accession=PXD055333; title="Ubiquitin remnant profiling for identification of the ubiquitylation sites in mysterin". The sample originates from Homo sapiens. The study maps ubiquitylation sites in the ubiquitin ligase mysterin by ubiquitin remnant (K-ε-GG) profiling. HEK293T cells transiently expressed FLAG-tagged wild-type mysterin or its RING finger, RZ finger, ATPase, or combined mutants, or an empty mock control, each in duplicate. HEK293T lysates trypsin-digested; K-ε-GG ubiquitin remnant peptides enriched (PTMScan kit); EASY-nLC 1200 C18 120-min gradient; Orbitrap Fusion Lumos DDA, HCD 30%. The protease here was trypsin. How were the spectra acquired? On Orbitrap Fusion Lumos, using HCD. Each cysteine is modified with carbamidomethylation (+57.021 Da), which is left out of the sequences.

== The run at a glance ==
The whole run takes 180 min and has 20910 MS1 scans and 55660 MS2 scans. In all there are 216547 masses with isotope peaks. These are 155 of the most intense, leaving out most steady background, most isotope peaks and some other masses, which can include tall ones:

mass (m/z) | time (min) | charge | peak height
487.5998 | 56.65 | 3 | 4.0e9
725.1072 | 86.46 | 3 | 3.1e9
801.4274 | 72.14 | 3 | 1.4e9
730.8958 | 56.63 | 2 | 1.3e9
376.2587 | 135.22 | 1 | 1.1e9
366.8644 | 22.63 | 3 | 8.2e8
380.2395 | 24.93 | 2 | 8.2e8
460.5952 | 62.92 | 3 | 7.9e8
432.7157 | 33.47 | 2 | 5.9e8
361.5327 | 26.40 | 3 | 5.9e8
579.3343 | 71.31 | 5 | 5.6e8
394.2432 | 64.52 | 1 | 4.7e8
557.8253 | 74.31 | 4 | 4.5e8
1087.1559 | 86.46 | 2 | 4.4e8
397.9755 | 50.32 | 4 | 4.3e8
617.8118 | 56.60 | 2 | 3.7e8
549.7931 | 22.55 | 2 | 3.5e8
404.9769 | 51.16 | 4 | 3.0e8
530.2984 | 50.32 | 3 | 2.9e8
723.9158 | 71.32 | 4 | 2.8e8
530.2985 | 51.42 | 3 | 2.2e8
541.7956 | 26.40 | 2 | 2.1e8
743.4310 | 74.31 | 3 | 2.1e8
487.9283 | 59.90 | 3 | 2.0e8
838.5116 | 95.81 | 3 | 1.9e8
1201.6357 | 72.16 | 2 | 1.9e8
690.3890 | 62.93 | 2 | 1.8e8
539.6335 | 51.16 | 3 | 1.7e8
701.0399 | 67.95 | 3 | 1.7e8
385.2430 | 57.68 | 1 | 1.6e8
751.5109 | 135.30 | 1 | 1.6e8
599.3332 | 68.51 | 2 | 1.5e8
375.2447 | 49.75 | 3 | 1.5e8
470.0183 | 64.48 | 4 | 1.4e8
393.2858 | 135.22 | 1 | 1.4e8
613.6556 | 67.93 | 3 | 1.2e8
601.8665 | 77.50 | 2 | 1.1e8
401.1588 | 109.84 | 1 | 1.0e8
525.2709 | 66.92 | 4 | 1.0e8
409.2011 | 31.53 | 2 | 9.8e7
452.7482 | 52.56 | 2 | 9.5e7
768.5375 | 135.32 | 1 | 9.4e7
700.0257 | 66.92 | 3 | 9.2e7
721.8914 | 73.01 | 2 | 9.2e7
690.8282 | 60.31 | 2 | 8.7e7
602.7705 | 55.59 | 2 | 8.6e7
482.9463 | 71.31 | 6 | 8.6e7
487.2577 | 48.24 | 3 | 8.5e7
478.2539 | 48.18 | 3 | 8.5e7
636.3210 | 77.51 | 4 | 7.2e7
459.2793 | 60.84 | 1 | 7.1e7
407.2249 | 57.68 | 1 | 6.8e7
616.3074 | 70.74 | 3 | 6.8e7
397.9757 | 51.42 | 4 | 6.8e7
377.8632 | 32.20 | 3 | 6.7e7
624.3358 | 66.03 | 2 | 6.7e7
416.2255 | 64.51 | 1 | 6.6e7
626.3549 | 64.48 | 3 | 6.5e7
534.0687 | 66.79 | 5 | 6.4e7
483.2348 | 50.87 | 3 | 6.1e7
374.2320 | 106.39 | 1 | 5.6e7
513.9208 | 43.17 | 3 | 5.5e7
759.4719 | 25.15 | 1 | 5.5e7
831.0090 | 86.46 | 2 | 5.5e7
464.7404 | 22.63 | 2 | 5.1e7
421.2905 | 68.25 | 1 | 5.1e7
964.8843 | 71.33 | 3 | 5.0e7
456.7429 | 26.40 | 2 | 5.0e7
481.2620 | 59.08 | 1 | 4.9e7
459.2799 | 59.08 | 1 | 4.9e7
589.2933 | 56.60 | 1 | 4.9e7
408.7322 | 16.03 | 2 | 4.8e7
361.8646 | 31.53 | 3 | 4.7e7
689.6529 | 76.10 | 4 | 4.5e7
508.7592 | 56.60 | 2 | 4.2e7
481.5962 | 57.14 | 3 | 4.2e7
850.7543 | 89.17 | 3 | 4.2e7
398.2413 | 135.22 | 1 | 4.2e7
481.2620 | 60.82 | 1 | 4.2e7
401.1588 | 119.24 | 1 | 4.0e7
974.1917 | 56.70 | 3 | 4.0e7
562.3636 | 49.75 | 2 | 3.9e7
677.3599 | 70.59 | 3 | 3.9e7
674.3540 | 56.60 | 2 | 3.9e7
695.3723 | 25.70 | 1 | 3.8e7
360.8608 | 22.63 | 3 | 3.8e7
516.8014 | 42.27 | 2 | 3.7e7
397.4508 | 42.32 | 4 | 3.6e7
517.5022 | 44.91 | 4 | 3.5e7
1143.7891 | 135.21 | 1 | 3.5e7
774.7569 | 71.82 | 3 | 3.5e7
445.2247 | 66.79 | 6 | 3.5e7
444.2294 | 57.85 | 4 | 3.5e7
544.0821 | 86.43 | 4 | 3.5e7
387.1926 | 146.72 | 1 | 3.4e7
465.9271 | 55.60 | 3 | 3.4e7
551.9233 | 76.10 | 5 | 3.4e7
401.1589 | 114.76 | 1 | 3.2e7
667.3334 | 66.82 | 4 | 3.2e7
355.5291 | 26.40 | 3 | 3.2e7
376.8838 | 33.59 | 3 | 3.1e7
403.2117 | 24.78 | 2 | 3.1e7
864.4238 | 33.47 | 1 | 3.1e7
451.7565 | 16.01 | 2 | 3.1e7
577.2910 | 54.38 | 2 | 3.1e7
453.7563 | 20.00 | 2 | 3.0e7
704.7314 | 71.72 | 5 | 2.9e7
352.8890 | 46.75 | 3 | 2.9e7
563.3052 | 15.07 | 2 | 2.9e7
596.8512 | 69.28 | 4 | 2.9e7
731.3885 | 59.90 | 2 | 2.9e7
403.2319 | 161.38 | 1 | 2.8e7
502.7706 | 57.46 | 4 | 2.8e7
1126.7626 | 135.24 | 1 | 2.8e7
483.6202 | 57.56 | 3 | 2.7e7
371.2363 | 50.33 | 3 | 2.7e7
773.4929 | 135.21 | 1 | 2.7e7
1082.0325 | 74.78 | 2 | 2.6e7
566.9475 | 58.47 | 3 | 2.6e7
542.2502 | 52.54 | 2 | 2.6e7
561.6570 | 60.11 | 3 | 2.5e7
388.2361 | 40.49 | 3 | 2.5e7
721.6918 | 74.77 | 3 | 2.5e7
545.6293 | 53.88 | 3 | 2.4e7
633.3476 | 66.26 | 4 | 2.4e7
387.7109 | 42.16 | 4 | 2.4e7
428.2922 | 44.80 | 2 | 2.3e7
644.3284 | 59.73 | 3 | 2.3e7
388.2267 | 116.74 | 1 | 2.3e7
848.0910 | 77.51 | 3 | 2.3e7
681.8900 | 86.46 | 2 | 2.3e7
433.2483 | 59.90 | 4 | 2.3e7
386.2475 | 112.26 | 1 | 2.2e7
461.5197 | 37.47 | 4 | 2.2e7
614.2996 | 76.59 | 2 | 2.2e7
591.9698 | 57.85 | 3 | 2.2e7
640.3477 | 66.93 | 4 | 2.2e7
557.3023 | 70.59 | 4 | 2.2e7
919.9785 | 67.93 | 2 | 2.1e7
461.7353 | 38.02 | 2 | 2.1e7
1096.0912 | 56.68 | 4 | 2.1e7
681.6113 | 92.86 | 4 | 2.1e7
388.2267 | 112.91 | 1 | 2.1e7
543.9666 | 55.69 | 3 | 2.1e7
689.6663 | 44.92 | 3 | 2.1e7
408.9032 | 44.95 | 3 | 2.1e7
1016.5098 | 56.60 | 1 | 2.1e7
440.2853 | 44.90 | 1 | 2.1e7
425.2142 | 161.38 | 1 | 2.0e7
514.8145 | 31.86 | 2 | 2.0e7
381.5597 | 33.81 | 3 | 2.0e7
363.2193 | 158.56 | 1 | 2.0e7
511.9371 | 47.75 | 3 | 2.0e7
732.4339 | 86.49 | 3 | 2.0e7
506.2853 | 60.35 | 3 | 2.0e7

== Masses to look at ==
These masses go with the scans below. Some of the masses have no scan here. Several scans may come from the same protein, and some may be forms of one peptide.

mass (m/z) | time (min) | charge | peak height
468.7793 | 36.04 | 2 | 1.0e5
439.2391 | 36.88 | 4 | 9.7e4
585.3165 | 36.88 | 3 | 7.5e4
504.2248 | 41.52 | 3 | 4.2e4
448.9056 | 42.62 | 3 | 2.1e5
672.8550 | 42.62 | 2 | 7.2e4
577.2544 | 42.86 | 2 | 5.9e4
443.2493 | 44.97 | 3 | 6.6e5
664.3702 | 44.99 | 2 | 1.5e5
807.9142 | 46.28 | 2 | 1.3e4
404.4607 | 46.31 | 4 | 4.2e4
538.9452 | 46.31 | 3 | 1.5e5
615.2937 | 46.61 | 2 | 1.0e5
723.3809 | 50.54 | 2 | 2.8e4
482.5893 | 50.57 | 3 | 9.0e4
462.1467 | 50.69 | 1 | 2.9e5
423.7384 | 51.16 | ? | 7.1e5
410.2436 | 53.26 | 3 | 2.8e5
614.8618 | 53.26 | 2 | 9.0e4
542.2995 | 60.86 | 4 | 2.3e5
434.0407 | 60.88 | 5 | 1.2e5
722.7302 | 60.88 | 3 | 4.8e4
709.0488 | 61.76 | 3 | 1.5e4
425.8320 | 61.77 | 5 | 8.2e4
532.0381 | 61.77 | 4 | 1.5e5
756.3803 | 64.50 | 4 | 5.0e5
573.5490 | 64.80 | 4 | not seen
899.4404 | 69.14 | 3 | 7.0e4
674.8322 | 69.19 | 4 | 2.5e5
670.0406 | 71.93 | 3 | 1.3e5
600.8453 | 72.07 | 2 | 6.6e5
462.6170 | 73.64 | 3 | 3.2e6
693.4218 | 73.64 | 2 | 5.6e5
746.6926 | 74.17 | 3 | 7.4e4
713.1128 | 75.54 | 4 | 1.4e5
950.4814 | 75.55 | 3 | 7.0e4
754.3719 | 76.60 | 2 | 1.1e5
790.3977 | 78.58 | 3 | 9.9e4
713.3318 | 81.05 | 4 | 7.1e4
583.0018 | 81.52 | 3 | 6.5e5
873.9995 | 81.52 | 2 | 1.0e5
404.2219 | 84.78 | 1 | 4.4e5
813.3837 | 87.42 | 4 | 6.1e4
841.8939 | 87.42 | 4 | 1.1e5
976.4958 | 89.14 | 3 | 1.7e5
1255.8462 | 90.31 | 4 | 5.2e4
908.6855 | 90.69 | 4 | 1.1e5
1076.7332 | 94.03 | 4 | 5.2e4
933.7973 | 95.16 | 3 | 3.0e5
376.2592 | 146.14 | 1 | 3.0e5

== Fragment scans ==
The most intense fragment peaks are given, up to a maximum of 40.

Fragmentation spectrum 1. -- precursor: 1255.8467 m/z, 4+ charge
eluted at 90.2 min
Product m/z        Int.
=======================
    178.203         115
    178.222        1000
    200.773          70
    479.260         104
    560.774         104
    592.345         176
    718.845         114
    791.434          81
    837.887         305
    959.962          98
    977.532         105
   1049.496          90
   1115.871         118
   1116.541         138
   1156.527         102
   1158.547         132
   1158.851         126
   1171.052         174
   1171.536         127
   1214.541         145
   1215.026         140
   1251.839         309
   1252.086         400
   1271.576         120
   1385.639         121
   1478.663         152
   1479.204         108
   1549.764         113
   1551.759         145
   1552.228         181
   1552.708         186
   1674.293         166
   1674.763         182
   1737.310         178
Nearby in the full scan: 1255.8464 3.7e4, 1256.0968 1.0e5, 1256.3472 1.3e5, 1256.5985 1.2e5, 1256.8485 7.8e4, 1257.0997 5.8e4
Labelled peaks: no assignments
Match: no confident match

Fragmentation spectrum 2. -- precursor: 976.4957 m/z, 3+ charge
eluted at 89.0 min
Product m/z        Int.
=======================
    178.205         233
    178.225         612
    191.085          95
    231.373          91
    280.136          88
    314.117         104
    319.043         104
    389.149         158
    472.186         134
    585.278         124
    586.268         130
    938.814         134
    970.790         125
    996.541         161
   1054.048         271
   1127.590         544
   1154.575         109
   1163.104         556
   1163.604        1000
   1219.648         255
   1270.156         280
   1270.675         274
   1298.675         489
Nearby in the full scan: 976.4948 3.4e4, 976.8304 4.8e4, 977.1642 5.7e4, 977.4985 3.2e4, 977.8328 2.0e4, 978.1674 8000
Labelled peaks: b3-H2O at 314.117; b4 at 389.149; b5-H2O at 472.186; b6-H2O at 585.278; y23+++ at 938.814; y15++ at 996.541; y16++ at 1054.048; y17++ at 1127.590; y18-NH3++ at 1154.575; y18++ at 1163.104; y18++ isotope at 1163.604; y19++ at 1219.648; y20++ at 1270.156; y21++ at 1298.675
Match: [Acetyl]-ASMGTLAFDEYGRPFLIIK[GG]DQDRK
Match confidence: 0.80
Alternatives: [Acetyl]-ASMGTLAFDEYGRPFLIIKDQDRK[GG] (prob. 0.05)

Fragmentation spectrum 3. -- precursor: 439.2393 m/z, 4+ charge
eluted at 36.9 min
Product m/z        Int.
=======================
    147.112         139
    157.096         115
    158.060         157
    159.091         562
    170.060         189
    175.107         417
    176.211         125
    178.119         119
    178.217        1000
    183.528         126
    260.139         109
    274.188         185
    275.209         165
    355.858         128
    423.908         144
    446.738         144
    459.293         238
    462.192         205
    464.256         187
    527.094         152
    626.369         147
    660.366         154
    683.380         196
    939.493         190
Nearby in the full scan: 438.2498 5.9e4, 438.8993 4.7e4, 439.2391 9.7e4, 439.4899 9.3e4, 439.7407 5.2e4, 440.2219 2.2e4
Labelled peaks: y1 at 147.112; imm(W) at 159.091; a2 at 175.107; y2 at 275.209; y4 at 459.293; y6 at 660.366; y12++ at 683.380; y9 at 939.493
Match: TTWAIK[GG]HAASNPSKK
Match confidence: 0.90
Alternatives: -

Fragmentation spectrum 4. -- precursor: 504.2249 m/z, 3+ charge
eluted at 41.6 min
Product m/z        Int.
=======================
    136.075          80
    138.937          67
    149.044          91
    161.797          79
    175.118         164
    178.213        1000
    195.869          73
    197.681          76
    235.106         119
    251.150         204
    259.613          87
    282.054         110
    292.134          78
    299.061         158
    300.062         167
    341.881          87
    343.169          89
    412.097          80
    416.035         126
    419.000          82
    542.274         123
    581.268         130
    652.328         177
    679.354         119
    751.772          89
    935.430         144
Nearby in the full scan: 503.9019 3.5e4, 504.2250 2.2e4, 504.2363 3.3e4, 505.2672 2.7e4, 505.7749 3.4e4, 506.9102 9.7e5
Labelled peaks: y1 at 175.118; a2 at 235.106; y9++ at 581.268; y7 at 935.430
Match: FDSPESAEK[GG]ACR
Match confidence: 0.90
Alternatives: -

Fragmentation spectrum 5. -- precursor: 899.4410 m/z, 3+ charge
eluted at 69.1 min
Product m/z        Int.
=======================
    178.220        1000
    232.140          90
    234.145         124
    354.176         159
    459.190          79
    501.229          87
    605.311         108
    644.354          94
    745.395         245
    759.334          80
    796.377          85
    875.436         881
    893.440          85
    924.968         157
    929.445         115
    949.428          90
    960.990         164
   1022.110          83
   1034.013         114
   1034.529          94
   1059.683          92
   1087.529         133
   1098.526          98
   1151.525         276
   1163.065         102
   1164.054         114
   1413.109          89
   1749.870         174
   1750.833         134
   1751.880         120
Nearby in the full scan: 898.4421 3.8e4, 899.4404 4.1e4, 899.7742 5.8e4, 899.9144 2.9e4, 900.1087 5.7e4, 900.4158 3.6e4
Labelled peaks: y2 at 234.145; b2-H2O at 354.176; b3 at 501.229; y5 at 605.311; b5-H2O at 759.334; y15++ at 875.436; precursor-H2O+++ at 893.440; y16++ at 924.968; b7-H2O at 929.445; y18++ at 1034.013; y19++ at 1098.526; y20++ at 1163.065; y15 at 1749.870
Match: EK[GG]EEFAVPENSSVQQFKEEISK
Match confidence: 0.90
Alternatives: -

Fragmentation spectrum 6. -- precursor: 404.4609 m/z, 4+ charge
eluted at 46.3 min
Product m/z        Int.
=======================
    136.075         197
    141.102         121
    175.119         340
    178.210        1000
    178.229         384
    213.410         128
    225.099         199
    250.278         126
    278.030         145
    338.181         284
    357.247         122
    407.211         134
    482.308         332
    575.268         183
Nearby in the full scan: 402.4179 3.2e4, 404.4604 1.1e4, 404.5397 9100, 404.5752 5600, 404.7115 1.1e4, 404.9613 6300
Labelled peaks: y1 at 175.119; b2 at 225.099; b3 at 338.181; y3 at 407.211; y5-NH3 at 575.268
Match: SHIMAAK[GG]AVANTMR
Match confidence: 0.90
Alternatives: -

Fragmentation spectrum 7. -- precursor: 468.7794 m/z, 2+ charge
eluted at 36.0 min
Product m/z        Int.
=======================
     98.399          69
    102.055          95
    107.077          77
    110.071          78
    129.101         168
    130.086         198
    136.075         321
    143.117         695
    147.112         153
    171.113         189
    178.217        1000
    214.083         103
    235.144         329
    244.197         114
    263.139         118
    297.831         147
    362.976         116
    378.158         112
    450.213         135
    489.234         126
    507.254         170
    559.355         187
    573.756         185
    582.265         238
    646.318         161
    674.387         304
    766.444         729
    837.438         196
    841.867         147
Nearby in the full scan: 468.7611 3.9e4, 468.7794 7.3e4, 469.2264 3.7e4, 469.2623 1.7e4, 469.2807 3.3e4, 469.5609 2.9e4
Labelled peaks: no assignments
Match: unassigned

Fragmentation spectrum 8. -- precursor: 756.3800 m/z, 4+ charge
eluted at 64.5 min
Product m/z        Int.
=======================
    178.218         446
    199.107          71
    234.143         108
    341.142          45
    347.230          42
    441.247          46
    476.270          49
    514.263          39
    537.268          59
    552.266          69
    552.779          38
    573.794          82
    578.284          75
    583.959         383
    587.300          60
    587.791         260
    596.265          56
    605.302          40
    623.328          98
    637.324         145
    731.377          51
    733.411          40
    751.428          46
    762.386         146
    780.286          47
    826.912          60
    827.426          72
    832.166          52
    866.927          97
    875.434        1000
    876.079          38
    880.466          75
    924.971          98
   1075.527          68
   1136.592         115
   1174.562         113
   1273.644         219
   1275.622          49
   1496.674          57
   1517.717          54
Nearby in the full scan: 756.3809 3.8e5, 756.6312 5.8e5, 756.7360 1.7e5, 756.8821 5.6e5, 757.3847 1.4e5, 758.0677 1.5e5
Compared with scan 5, this peptide measures about 326.19 Da heavier. Recurring here: that scan's y2, y5, y15++ and y16++. Shifted by that mass: that scan's b3 to 827.426 (b6 here).
Labelled peaks: b2 at 199.107; y2 at 234.143; y3 at 347.230; b3 at 441.247; y4 at 476.270; b8++ at 552.266; y15+++ at 583.959; y5-H2O at 587.300; b9++ at 587.791; y5 at 605.302; b10++ at 637.324; y6 at 733.411; y13++ at 762.386; y14++ at 826.912; b6 at 827.426; y15-NH3++ at 866.927; y15++ at 875.434; y7 at 880.466; y16++ at 924.971; y9 at 1136.592; b9 at 1174.562; b10 at 1273.644
Match: TPK[GG]EKEEFAVPENSSVQQFKEEISK
Match confidence: 0.75
Alternatives: TPKEK[GG]EEFAVPENSSVQQFKEEISK (prob. 0.25)

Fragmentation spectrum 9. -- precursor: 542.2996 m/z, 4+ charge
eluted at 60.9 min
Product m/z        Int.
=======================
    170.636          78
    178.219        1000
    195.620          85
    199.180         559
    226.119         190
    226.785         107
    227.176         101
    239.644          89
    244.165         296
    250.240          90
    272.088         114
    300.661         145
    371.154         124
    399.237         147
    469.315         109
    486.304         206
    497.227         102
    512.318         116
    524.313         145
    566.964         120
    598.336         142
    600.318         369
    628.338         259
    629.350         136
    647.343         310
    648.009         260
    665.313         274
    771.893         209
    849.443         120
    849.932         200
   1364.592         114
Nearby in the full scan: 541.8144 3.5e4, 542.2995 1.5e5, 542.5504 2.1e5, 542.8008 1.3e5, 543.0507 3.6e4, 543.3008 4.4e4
Labelled peaks: a2 at 199.180; b2 at 227.176; y2 at 244.165; y5++ at 300.661; b10+++ at 399.237; b3 at 469.315; int(IK[GG]GV) at 512.318; y5 at 600.318; y16+++ at 647.343; y11++ at 665.313; y15++ at 849.443
Match: LIK[GG]GVIVDKDFSHPQMPK
Match confidence: 0.90
Alternatives: -

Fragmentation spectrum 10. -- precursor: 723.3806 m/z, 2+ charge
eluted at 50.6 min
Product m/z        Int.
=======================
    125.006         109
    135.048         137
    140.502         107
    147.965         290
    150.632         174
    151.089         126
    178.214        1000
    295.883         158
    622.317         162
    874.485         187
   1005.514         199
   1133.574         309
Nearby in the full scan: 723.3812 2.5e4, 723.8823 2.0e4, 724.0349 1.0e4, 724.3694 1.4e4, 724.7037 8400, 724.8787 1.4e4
Labelled peaks: y10-H2O++ at 622.317; y6 at 874.485; y7 at 1005.514; y9 at 1133.574
Match: ALQGAMEK[GG]LQSR
Match confidence: 0.90
Alternatives: -

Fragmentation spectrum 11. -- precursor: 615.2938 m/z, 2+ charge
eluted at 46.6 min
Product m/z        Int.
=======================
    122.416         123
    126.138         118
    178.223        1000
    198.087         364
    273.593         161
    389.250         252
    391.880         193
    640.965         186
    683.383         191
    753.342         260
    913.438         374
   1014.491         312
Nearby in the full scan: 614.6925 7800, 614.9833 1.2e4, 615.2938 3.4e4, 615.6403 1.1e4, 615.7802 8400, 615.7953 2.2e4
Labelled peaks: b3-H2O at 198.087; y2 at 389.250; y4 at 683.383; y6 at 913.438; y7 at 1014.491
Match: GSATDDFFK[GG]K
Match confidence: 0.60
Alternatives: GSATDDFFKK[GG] (prob. 0.25)

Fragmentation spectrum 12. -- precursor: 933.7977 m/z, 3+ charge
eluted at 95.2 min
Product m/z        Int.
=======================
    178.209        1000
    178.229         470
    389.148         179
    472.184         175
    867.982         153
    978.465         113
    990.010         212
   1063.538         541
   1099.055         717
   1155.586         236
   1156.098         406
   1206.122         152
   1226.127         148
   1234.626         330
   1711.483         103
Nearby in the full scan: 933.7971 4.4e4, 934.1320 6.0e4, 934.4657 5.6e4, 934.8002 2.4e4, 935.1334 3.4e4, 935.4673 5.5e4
Labelled peaks: b4 at 389.148; b5-H2O at 472.184; y13++ at 867.982; y15++ at 990.010; y16++ at 1063.538; y17++ at 1099.055; y18++ at 1155.586; y19++ at 1206.122; y20-NH3++ at 1226.127; y20++ at 1234.626
Match: [Acetyl]-ASMGTLAFDEYGRPFLIIK[GG]DQDR
Match confidence: 0.90
Alternatives: -

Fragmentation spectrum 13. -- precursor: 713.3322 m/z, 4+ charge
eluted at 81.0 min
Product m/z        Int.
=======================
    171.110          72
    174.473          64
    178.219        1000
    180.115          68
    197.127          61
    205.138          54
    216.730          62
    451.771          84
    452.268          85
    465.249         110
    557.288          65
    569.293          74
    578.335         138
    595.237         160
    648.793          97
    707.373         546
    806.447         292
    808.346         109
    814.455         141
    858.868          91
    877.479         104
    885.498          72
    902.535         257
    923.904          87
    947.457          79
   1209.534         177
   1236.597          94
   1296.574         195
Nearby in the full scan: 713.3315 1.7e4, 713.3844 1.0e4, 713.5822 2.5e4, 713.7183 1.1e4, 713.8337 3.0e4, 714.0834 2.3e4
Labelled peaks: b4 at 465.249; b5 at 578.335; y4 at 595.237; y10++ at 648.793; b6 at 707.373; b7 at 806.447; y13++ at 808.346; y14++ at 858.868; b8 at 877.479; y9 at 1209.534; y10 at 1296.574
Match: HVDLLEVAQETDGFSGSDLK[GG]EMCR
Match confidence: 0.90
Alternatives: -

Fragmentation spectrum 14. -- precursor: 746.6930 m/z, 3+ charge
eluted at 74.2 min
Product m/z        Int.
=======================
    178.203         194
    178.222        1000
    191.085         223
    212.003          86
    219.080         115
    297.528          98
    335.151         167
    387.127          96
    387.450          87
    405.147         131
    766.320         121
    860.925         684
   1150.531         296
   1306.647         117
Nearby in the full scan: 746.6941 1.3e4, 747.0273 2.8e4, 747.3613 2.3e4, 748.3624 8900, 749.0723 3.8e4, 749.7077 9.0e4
Labelled peaks: a2 at 191.085; b2 at 219.080; y2 at 335.151; b4 at 405.147; y6 at 766.320; y15++ at 860.925; y9 at 1150.531
Match: SMADIPLGFGVAAK[GG]STQDCR
Match confidence: 0.90
Alternatives: -

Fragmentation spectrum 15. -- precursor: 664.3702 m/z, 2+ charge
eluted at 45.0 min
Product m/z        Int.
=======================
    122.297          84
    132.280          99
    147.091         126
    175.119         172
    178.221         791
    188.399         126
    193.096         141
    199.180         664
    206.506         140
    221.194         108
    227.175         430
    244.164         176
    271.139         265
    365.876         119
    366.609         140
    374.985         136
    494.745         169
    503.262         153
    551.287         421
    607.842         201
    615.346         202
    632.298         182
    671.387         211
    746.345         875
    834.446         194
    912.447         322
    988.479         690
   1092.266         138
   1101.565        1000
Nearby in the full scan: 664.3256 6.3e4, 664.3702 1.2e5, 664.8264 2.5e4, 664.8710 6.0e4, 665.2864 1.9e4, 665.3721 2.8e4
Labelled peaks: y1 at 175.119; a2 at 199.180; b2 at 227.175; y7++ at 494.745; y4 at 503.262; y8++ at 551.287; y5 at 632.298; y6 at 746.345; y7 at 988.479; y8 at 1101.565
Match: LILK[GG]NENVDR
Match confidence: 0.99
Alternatives: -

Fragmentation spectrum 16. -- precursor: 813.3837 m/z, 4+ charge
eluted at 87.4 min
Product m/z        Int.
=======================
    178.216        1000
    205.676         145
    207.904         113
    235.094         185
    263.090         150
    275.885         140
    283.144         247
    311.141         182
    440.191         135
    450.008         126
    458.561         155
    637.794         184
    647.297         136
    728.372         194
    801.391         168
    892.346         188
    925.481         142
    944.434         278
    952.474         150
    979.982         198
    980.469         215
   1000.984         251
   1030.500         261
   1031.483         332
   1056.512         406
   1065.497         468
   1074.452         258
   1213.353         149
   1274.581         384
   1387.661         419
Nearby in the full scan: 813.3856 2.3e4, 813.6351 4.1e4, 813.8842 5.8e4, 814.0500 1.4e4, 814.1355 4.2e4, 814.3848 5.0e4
Labelled peaks: a2 at 235.094; b2 at 263.090; y11++ at 637.794; y14++ at 801.391; b8 at 892.346; y8 at 925.481; y18++ at 979.982; b19-NH3++ at 980.469; y19++ at 1030.500; y9 at 1056.512; b10-H2O at 1074.452; y11 at 1274.581; y12 at 1387.661
Match: MMVDKDGDVTVTNDGATILSMMDVDHQIAK
Match confidence: 0.90
Alternatives: -

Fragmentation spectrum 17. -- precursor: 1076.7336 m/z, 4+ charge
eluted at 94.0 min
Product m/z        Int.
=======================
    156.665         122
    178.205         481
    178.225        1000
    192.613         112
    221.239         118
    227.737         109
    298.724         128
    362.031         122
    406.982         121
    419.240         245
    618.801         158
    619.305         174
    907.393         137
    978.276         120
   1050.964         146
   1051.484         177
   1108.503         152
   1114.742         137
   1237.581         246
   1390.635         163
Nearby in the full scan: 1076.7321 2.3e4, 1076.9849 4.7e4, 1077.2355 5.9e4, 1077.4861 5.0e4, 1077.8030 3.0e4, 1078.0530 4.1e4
Labelled peaks: y3 at 419.240; y9++ at 618.801; y9++ isotope at 619.305; y11-H2O at 1390.635
Match: GADPFKGDPFQNDPFAEQQTTSTDPFGGDPFK[GG]ESDPFR
Match confidence: 0.40
Alternatives: GADPFK[GG]GDPFQNDPFAEQQTTSTDPFGGDPFKESDPFR (prob. 0.20); something else (prob. 0.40)

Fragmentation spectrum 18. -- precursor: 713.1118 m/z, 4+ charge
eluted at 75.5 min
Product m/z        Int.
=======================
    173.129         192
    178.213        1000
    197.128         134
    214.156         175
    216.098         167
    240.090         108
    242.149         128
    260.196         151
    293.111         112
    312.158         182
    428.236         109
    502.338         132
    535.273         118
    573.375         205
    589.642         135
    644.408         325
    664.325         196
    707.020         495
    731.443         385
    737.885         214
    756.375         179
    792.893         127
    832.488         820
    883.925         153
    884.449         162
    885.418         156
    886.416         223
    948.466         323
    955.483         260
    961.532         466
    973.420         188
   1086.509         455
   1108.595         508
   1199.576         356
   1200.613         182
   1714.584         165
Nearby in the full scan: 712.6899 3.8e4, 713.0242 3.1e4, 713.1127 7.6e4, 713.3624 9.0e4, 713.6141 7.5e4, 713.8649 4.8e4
Labelled peaks: a2 at 173.129; int(LQ-CO) at 214.156; int(SQ) at 216.098; int(LQ) at 242.149; y2 at 260.196; b3-H2O at 312.158; y3 at 502.338; y4 at 573.375; y5 at 644.408; b12++ at 664.325; y6 at 731.443; y7 at 832.488; y8 at 961.532; b10 at 1086.509; y9 at 1108.595; b11 at 1199.576
Match: LSELDDRADALQAGASQFETSAAK[GG]LK
Match confidence: 0.90
Alternatives: -

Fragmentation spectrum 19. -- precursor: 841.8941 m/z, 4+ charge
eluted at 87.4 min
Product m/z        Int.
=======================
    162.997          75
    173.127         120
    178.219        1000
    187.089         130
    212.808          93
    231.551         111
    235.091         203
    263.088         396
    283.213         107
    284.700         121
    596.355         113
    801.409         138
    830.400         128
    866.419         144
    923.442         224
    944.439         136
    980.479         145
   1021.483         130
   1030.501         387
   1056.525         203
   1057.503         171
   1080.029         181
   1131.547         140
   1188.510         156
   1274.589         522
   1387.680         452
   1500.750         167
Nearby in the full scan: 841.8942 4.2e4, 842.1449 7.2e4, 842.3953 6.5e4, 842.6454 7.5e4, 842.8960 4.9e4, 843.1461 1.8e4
Relative to scan 16, the neutral mass is about 114.04 Da heavier. Recurring here: that scan's b2, y9, y11, y12, y14++ and y19++.
Labelled peaks: a2 at 235.091; b2 at 263.088; y5 at 596.355; y14++ at 801.409; y19-H2O++ at 1021.483; y19++ at 1030.501; y9 at 1056.525; y20++ at 1080.029; b10-H2O at 1188.510; y11 at 1274.589; y12 at 1387.680; y13 at 1500.750
Match: MMVDK[GG]DGDVTVTNDGATILSMMDVDHQIAK
Match confidence: 0.90
Alternatives: -

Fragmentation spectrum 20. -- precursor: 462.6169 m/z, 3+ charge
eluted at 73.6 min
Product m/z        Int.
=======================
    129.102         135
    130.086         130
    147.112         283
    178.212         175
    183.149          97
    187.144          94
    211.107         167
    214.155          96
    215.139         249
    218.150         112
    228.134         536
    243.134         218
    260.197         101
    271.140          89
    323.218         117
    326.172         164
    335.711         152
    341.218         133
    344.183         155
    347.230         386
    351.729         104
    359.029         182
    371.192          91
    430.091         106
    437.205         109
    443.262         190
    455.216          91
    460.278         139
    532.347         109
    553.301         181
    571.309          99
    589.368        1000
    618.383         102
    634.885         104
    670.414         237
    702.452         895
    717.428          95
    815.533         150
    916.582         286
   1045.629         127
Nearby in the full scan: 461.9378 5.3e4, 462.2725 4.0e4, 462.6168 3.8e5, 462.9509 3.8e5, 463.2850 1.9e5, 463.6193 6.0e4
Labelled peaks: y1-H2O at 129.102; y1-NH3 at 130.086; y1 at 147.112; int(TI-CO) at 187.144; b2-NH3 at 211.107; int(TI) at 215.139; b2 at 228.134; int(LE) at 243.134; y2 at 260.197; int(LET-H2O) at 326.172; b3 at 341.218; int(LET) at 344.183; y3 at 347.230; y5++ at 351.729; int(QLE) at 371.192; int(IK[GG]S) at 443.262; b5-H2O at 553.301; b5 at 571.309; y4 at 589.368; y10-H2O++ at 634.885; y5 at 702.452; y6 at 815.533; y7 at 916.582; y8 at 1045.629
Match: VQLETIIK[GG]SLK
Match confidence: 0.99
Alternatives: -

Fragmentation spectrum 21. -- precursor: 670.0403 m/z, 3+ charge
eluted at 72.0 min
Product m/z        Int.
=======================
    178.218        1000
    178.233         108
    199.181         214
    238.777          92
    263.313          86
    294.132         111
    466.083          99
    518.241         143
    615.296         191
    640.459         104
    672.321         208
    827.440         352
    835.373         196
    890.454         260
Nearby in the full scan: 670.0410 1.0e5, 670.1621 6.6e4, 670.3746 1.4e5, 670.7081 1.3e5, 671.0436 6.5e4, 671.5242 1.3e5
Labelled peaks: a2 at 199.181; y5 at 518.241; y6 at 615.296; y7 at 672.321; y15++ at 827.440; y8 at 835.373
Match: LLQPPK[GG]GVLLYGPPGCGK
Match confidence: 0.90
Alternatives: -

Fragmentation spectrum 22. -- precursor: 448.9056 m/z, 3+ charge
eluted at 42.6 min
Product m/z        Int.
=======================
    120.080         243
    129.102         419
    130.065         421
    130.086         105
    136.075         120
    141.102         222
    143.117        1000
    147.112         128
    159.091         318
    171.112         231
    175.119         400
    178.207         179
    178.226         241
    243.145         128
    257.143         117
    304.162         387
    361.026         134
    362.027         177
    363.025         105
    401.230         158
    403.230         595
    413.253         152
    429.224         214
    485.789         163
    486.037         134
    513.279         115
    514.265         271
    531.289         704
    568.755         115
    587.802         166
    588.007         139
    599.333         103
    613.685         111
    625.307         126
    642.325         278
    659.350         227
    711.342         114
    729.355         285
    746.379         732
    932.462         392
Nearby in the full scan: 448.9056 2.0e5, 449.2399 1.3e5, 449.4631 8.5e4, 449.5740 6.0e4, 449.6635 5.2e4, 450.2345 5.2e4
Labelled peaks: a2 at 143.117; imm(W) at 159.091; b2 at 171.112; y1 at 175.119; y4-H2O++ at 257.143; y2 at 304.162; int(K[GG]W-CO) at 401.230; y3 at 403.230; b3 at 413.253; int(K[GG]W) at 429.224; y4-H2O at 513.279; y4-NH3 at 514.265; y4 at 531.289; y8++ at 587.802; b4 at 599.333; y5-NH3 at 642.325; y5 at 659.350; y6-NH3 at 729.355; y6 at 746.379; y7 at 932.462
Match: AVK[GG]WSQQVER
Match confidence: 0.99
Alternatives: -

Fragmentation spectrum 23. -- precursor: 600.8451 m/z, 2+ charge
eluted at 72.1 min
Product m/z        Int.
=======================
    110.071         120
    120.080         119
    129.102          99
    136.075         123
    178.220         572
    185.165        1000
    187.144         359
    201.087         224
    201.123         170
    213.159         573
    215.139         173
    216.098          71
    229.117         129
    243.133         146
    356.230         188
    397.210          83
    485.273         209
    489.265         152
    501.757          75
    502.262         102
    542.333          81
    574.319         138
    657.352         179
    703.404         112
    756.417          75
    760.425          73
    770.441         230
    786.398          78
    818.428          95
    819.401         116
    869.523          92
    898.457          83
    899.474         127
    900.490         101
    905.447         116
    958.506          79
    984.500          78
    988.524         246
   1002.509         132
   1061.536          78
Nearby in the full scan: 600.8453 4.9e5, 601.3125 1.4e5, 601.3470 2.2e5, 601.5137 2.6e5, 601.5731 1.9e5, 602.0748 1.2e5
Labelled peaks: a2 at 185.165; y2-H2O at 201.087; b2 at 213.159; int(K[GG]LE) at 485.273; int(SVK[GG]L) at 542.333; y4 at 574.319; y6 at 760.425; b7 at 869.523; y8 at 988.524
Match: LVLDSVK[GG]LEA
Match confidence: 0.55
Alternatives: something else (prob. 0.45)

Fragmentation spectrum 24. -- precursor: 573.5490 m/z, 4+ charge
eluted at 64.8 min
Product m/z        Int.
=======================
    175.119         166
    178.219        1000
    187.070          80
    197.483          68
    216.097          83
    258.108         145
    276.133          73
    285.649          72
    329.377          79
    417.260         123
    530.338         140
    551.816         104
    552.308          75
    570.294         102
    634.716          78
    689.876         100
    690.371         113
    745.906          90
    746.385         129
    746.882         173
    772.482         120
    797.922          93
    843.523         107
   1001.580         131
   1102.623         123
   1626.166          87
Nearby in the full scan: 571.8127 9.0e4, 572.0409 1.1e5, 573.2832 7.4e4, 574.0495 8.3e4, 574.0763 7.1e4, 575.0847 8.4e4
Labelled peaks: y1 at 175.119; b2 at 187.070; int(GAS) at 216.097; b3 at 258.108; y2 at 417.260; y3 at 530.338; y8++ at 551.816; b6 at 570.294; y10++ at 689.876; y4 at 772.482; y5 at 843.523; y7 at 1001.580; y8 at 1102.623
Match: ADALQAGASQFETSAAK[GG]LK[GG]R
Match confidence: 0.90
Alternatives: -

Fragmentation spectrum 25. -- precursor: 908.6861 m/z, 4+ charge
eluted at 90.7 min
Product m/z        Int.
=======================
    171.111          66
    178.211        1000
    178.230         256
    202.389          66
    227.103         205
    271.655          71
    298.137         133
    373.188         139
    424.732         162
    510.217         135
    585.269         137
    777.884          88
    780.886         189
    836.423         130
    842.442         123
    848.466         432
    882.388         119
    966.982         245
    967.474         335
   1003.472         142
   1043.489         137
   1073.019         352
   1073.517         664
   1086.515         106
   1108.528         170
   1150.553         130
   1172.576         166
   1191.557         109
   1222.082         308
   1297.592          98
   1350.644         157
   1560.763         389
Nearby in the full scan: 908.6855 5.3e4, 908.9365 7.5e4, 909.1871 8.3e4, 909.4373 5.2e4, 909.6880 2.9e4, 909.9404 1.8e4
Labelled peaks: int(PEA) at 298.137; int(PFQ) at 373.188; y6++ at 424.732; int(PEAPD) at 510.217; int(PDPFQ) at 585.269; y14++ at 780.886; y6 at 848.466; y17++ at 966.982; y8-NH3 at 1003.472; b11 at 1043.489; y19++ at 1073.019; y19++ isotope at 1073.517; y20++ at 1108.528; b12-H2O at 1172.576; y12 at 1350.644; y14 at 1560.763
Match: STPVSQLGSADFPEAPDPFQPLGADSGDPFQSK[GG]K
Match confidence: 0.45
Alternatives: STPVSQLGSADFPEAPDPFQPLGADSGDPFQSKK[GG] (prob. 0.15); something else (prob. 0.40)

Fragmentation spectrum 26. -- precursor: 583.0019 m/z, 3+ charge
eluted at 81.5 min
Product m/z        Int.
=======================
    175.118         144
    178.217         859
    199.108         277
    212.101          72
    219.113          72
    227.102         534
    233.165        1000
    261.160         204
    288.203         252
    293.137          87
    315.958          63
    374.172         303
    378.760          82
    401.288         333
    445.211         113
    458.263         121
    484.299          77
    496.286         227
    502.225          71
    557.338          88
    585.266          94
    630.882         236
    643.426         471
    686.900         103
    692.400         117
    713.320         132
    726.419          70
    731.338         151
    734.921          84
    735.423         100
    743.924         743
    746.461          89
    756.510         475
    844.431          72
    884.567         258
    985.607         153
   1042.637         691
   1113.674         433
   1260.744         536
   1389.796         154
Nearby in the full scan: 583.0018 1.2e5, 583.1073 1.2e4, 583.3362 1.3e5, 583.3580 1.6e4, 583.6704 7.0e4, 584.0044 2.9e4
Labelled peaks: y1 at 175.118; int(PE-CO) at 199.108; int(FA) at 219.113; int(PE) at 227.102; a2 at 233.165; b2 at 261.160; y2 at 288.203; int(PEF) at 374.172; y5++ at 378.760; y3 at 401.288; int(PEFA) at 445.211; y12+++ at 496.286; y9++ at 557.338; y4 at 643.426; y12-H2O++ at 734.921; y12-H2O++ isotope at 735.423; y12++ at 743.924; y5 at 756.510; y6 at 884.567; y7 at 985.607; y8 at 1042.637; y9 at 1113.674; y10 at 1260.744; y11 at 1389.796
Match: FLPEFAGTQLK[GG]ILR
Match confidence: 0.99
Alternatives: -

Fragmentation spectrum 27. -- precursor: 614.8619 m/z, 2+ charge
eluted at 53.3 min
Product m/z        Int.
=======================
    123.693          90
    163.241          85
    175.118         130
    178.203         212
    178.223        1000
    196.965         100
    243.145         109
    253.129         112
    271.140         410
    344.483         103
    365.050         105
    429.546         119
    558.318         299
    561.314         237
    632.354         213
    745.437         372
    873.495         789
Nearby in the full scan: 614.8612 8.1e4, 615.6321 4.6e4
Labelled peaks: y1 at 175.118; y9++ at 558.318; y5 at 561.314; y6 at 632.354; y7 at 745.437; y8 at 873.495
Match: IK[GG]QLAAFAPR
Match confidence: 0.99
Alternatives: -

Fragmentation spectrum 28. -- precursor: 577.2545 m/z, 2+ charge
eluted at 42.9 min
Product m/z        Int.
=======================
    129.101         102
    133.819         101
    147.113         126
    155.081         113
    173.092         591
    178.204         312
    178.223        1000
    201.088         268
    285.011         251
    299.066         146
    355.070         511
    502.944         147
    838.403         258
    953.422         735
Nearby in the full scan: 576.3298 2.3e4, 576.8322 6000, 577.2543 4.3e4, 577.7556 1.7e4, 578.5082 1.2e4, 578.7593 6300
Labelled peaks: y1-H2O at 129.101; y1 at 147.113; a2 at 173.092; b2 at 201.088; y7 at 838.403; y8 at 953.422
Match: AEDGENYDIK
Match confidence: 0.90
Alternatives: -

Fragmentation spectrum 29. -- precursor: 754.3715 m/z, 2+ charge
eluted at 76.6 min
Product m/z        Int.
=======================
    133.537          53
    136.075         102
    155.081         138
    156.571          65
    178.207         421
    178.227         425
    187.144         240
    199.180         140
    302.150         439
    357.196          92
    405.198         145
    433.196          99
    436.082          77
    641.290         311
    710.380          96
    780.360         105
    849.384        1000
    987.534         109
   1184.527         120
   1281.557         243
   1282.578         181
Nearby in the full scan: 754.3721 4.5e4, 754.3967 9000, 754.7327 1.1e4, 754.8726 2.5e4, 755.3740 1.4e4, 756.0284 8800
Labelled peaks: no assignments
Match: no peptide assigned

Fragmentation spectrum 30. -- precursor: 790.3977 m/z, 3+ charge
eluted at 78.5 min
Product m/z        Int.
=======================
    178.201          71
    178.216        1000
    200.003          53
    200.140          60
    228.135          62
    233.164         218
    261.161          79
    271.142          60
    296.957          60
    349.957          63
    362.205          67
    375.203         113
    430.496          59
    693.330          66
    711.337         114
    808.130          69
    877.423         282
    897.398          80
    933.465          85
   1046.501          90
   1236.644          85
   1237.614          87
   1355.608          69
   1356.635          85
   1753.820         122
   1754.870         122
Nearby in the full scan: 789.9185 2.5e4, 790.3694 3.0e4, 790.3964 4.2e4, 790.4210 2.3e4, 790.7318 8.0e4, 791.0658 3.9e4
Labelled peaks: a2 at 233.164; b2 at 261.161; y3 at 362.205; b3 at 375.203; y6-H2O at 693.330; y6 at 711.337; y14++ at 877.423; y7 at 897.398; y17-NH3++ at 1046.501; y10 at 1355.608; y14 at 1753.820
Match: FINLQPSTLTDK[GG]WYGESQK
Match confidence: 0.90
Alternatives: -

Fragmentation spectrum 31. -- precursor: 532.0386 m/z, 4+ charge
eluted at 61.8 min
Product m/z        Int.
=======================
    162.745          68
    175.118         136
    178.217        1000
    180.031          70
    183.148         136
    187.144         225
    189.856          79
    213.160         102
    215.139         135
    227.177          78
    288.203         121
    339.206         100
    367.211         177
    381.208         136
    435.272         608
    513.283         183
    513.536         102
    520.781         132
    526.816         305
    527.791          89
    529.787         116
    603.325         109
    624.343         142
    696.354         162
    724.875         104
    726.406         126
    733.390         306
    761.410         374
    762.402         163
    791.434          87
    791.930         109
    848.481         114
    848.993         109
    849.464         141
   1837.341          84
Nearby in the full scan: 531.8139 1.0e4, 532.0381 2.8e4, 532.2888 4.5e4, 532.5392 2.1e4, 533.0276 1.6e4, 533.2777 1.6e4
Labelled peaks: y1 at 175.118; a2 at 215.139; y2 at 288.203; y4++ at 339.206; b7++ at 381.208; y3 at 435.272; b10-H2O++ at 520.781; precursor-NH3++++ at 527.791; b10++ at 529.787; b11++ at 603.325; b6 at 624.343; b13++ at 696.354; b14++ at 724.875; b7 at 761.410; y6 at 849.464
Match: IERPGAHPLSFADGK[GG]FLR
Match confidence: 0.99
Alternatives: -

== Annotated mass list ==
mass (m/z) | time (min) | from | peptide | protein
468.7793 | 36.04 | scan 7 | unassigned | -
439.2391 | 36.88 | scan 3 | TTWAIK[GG]HAASNPSKK | HNRNPUL1
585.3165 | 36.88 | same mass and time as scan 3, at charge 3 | TTWAIK[GG]HAASNPSKK | HNRNPUL1
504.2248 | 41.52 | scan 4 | FDSPESAEK[GG]ACR | MYEF2
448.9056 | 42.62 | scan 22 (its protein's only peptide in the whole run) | AVK[GG]WSQQVER | TMEM41B (rests on one peptide)
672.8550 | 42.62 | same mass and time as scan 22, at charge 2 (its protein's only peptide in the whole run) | AVK[GG]WSQQVER | TMEM41B (rests on one peptide)
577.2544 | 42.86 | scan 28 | AEDGENYDIK | TBCA
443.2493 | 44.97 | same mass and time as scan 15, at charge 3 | LILK[GG]NENVDR | ATAD1
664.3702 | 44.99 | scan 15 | LILK[GG]NENVDR | ATAD1
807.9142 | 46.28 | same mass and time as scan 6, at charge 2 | SHIMAAK[GG]AVANTMR | CCT5
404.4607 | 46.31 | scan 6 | SHIMAAK[GG]AVANTMR | CCT5
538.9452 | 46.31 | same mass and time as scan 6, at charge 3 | SHIMAAK[GG]AVANTMR | CCT5
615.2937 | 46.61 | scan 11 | GSATDDFFK[GG]K (site uncertain) | EPS15L1
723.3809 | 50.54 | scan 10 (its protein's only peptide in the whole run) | ALQGAMEK[GG]LQSR | GOLGA2 (rests on one peptide)
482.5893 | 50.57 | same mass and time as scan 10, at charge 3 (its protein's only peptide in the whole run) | ALQGAMEK[GG]LQSR | GOLGA2 (rests on one peptide)
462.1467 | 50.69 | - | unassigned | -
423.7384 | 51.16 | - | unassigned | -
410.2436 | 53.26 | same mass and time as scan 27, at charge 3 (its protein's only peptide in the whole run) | IK[GG]QLAAFAPR | TMEM201 (rests on one peptide)
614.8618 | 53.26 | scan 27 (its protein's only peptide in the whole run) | IK[GG]QLAAFAPR | TMEM201 (rests on one peptide)
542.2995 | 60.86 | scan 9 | LIK[GG]GVIVDKDFSHPQMPK | CCT5
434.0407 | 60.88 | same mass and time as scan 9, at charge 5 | LIK[GG]GVIVDKDFSHPQMPK | CCT5
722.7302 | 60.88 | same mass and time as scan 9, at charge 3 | LIK[GG]GVIVDKDFSHPQMPK | CCT5
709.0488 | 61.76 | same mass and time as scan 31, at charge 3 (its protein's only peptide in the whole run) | IERPGAHPLSFADGK[GG]FLR | UHRF2 (rests on one peptide)
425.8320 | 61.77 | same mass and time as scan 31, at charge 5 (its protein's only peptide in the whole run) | IERPGAHPLSFADGK[GG]FLR | UHRF2 (rests on one peptide)
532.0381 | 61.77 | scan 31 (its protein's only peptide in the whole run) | IERPGAHPLSFADGK[GG]FLR | UHRF2 (rests on one peptide)
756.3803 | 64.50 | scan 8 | TPK[GG]EKEEFAVPENSSVQQFKEEISK (site uncertain) | UBQLN1
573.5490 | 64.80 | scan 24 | ADALQAGASQFETSAAK[GG]LK[GG]R | VAMP2 (or a close relative)
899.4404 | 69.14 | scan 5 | EK[GG]EEFAVPENSSVQQFKEEISK | UBQLN1
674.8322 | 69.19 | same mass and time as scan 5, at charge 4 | EK[GG]EEFAVPENSSVQQFKEEISK | UBQLN1
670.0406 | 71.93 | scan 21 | LLQPPK[GG]GVLLYGPPGCGK | ATAD1
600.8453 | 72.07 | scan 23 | LVLDSVK[GG]LEA (uncertain) | TBCA, if the peptide is right
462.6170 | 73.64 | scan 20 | VQLETIIK[GG]SLK | EPS15L1
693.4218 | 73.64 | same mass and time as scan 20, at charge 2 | VQLETIIK[GG]SLK | EPS15L1
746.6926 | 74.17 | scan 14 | SMADIPLGFGVAAK[GG]STQDCR | NIP7
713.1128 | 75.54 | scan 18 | LSELDDRADALQAGASQFETSAAK[GG]LK | VAMP2 (or a close relative)
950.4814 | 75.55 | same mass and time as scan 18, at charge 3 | LSELDDRADALQAGASQFETSAAK[GG]LK | VAMP2 (or a close relative)
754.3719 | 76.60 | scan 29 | unassigned | -
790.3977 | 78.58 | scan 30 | FINLQPSTLTDK[GG]WYGESQK | ATAD1
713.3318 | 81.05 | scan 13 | HVDLLEVAQETDGFSGSDLK[GG]EMCR | ATAD1
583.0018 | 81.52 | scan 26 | FLPEFAGTQLK[GG]ILR | APEX2
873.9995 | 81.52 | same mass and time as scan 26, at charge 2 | FLPEFAGTQLK[GG]ILR | APEX2
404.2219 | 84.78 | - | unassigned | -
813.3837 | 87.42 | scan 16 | MMVDKDGDVTVTNDGATILSMMDVDHQIAK | CCT5
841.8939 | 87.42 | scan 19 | MMVDK[GG]DGDVTVTNDGATILSMMDVDHQIAK | CCT5
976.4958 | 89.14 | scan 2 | [Acetyl]-ASMGTLAFDEYGRPFLIIK[GG]DQDRK (site uncertain) | CCT5
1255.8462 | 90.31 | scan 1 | unassigned | -
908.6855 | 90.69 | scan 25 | STPVSQLGSADFPEAPDPFQPLGADSGDPFQSK[GG]K (only a guess) | EPS15L1, if the peptide is right
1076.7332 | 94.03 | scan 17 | GADPFKGDPFQNDPFAEQQTTSTDPFGGDPFK[GG]ESDPFR (only a guess) | EPS15L1, if the peptide is right
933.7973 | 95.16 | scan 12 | [Acetyl]-ASMGTLAFDEYGRPFLIIK[GG]DQDR | CCT5
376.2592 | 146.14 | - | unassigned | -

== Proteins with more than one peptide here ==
- Scans 2, 6, 9, 12, 16 and 19: 5 peptides of T-complex protein 1 subunit epsilon (CCT5, P48643). These scans cover residues 2-25, 36-49, 60-89 and 224-241 of its 541 residues.
- Scans 5 and 8: 2 peptides of Ubiquilin-1 (UBQLN1, Q9UMX0). These scans cover residues 43-67 of its 589 residues.
- Scans 11 and 20: 2 peptides of Epidermal growth factor receptor substrate 15-like 1 (EPS15L1, Q9UBC2). These scans cover residues 524-534 and 671-680 of its 864 residues. Scans 17 and 25 may belong here too.
- Scans 13, 15, 21 and 30: 4 peptides of Outer mitochondrial transmembrane helix translocase (ATAD1, Q8NBU5). These scans cover residues 122-139, 154-172 and 271-304 of its 361 residues.
- Scans 18 and 24: 2 peptides of Vesicle-associated membrane protein 2 (VAMP2, P63027). These scans cover residues 60-86 of its 116 residues. Each could also come from a close relative.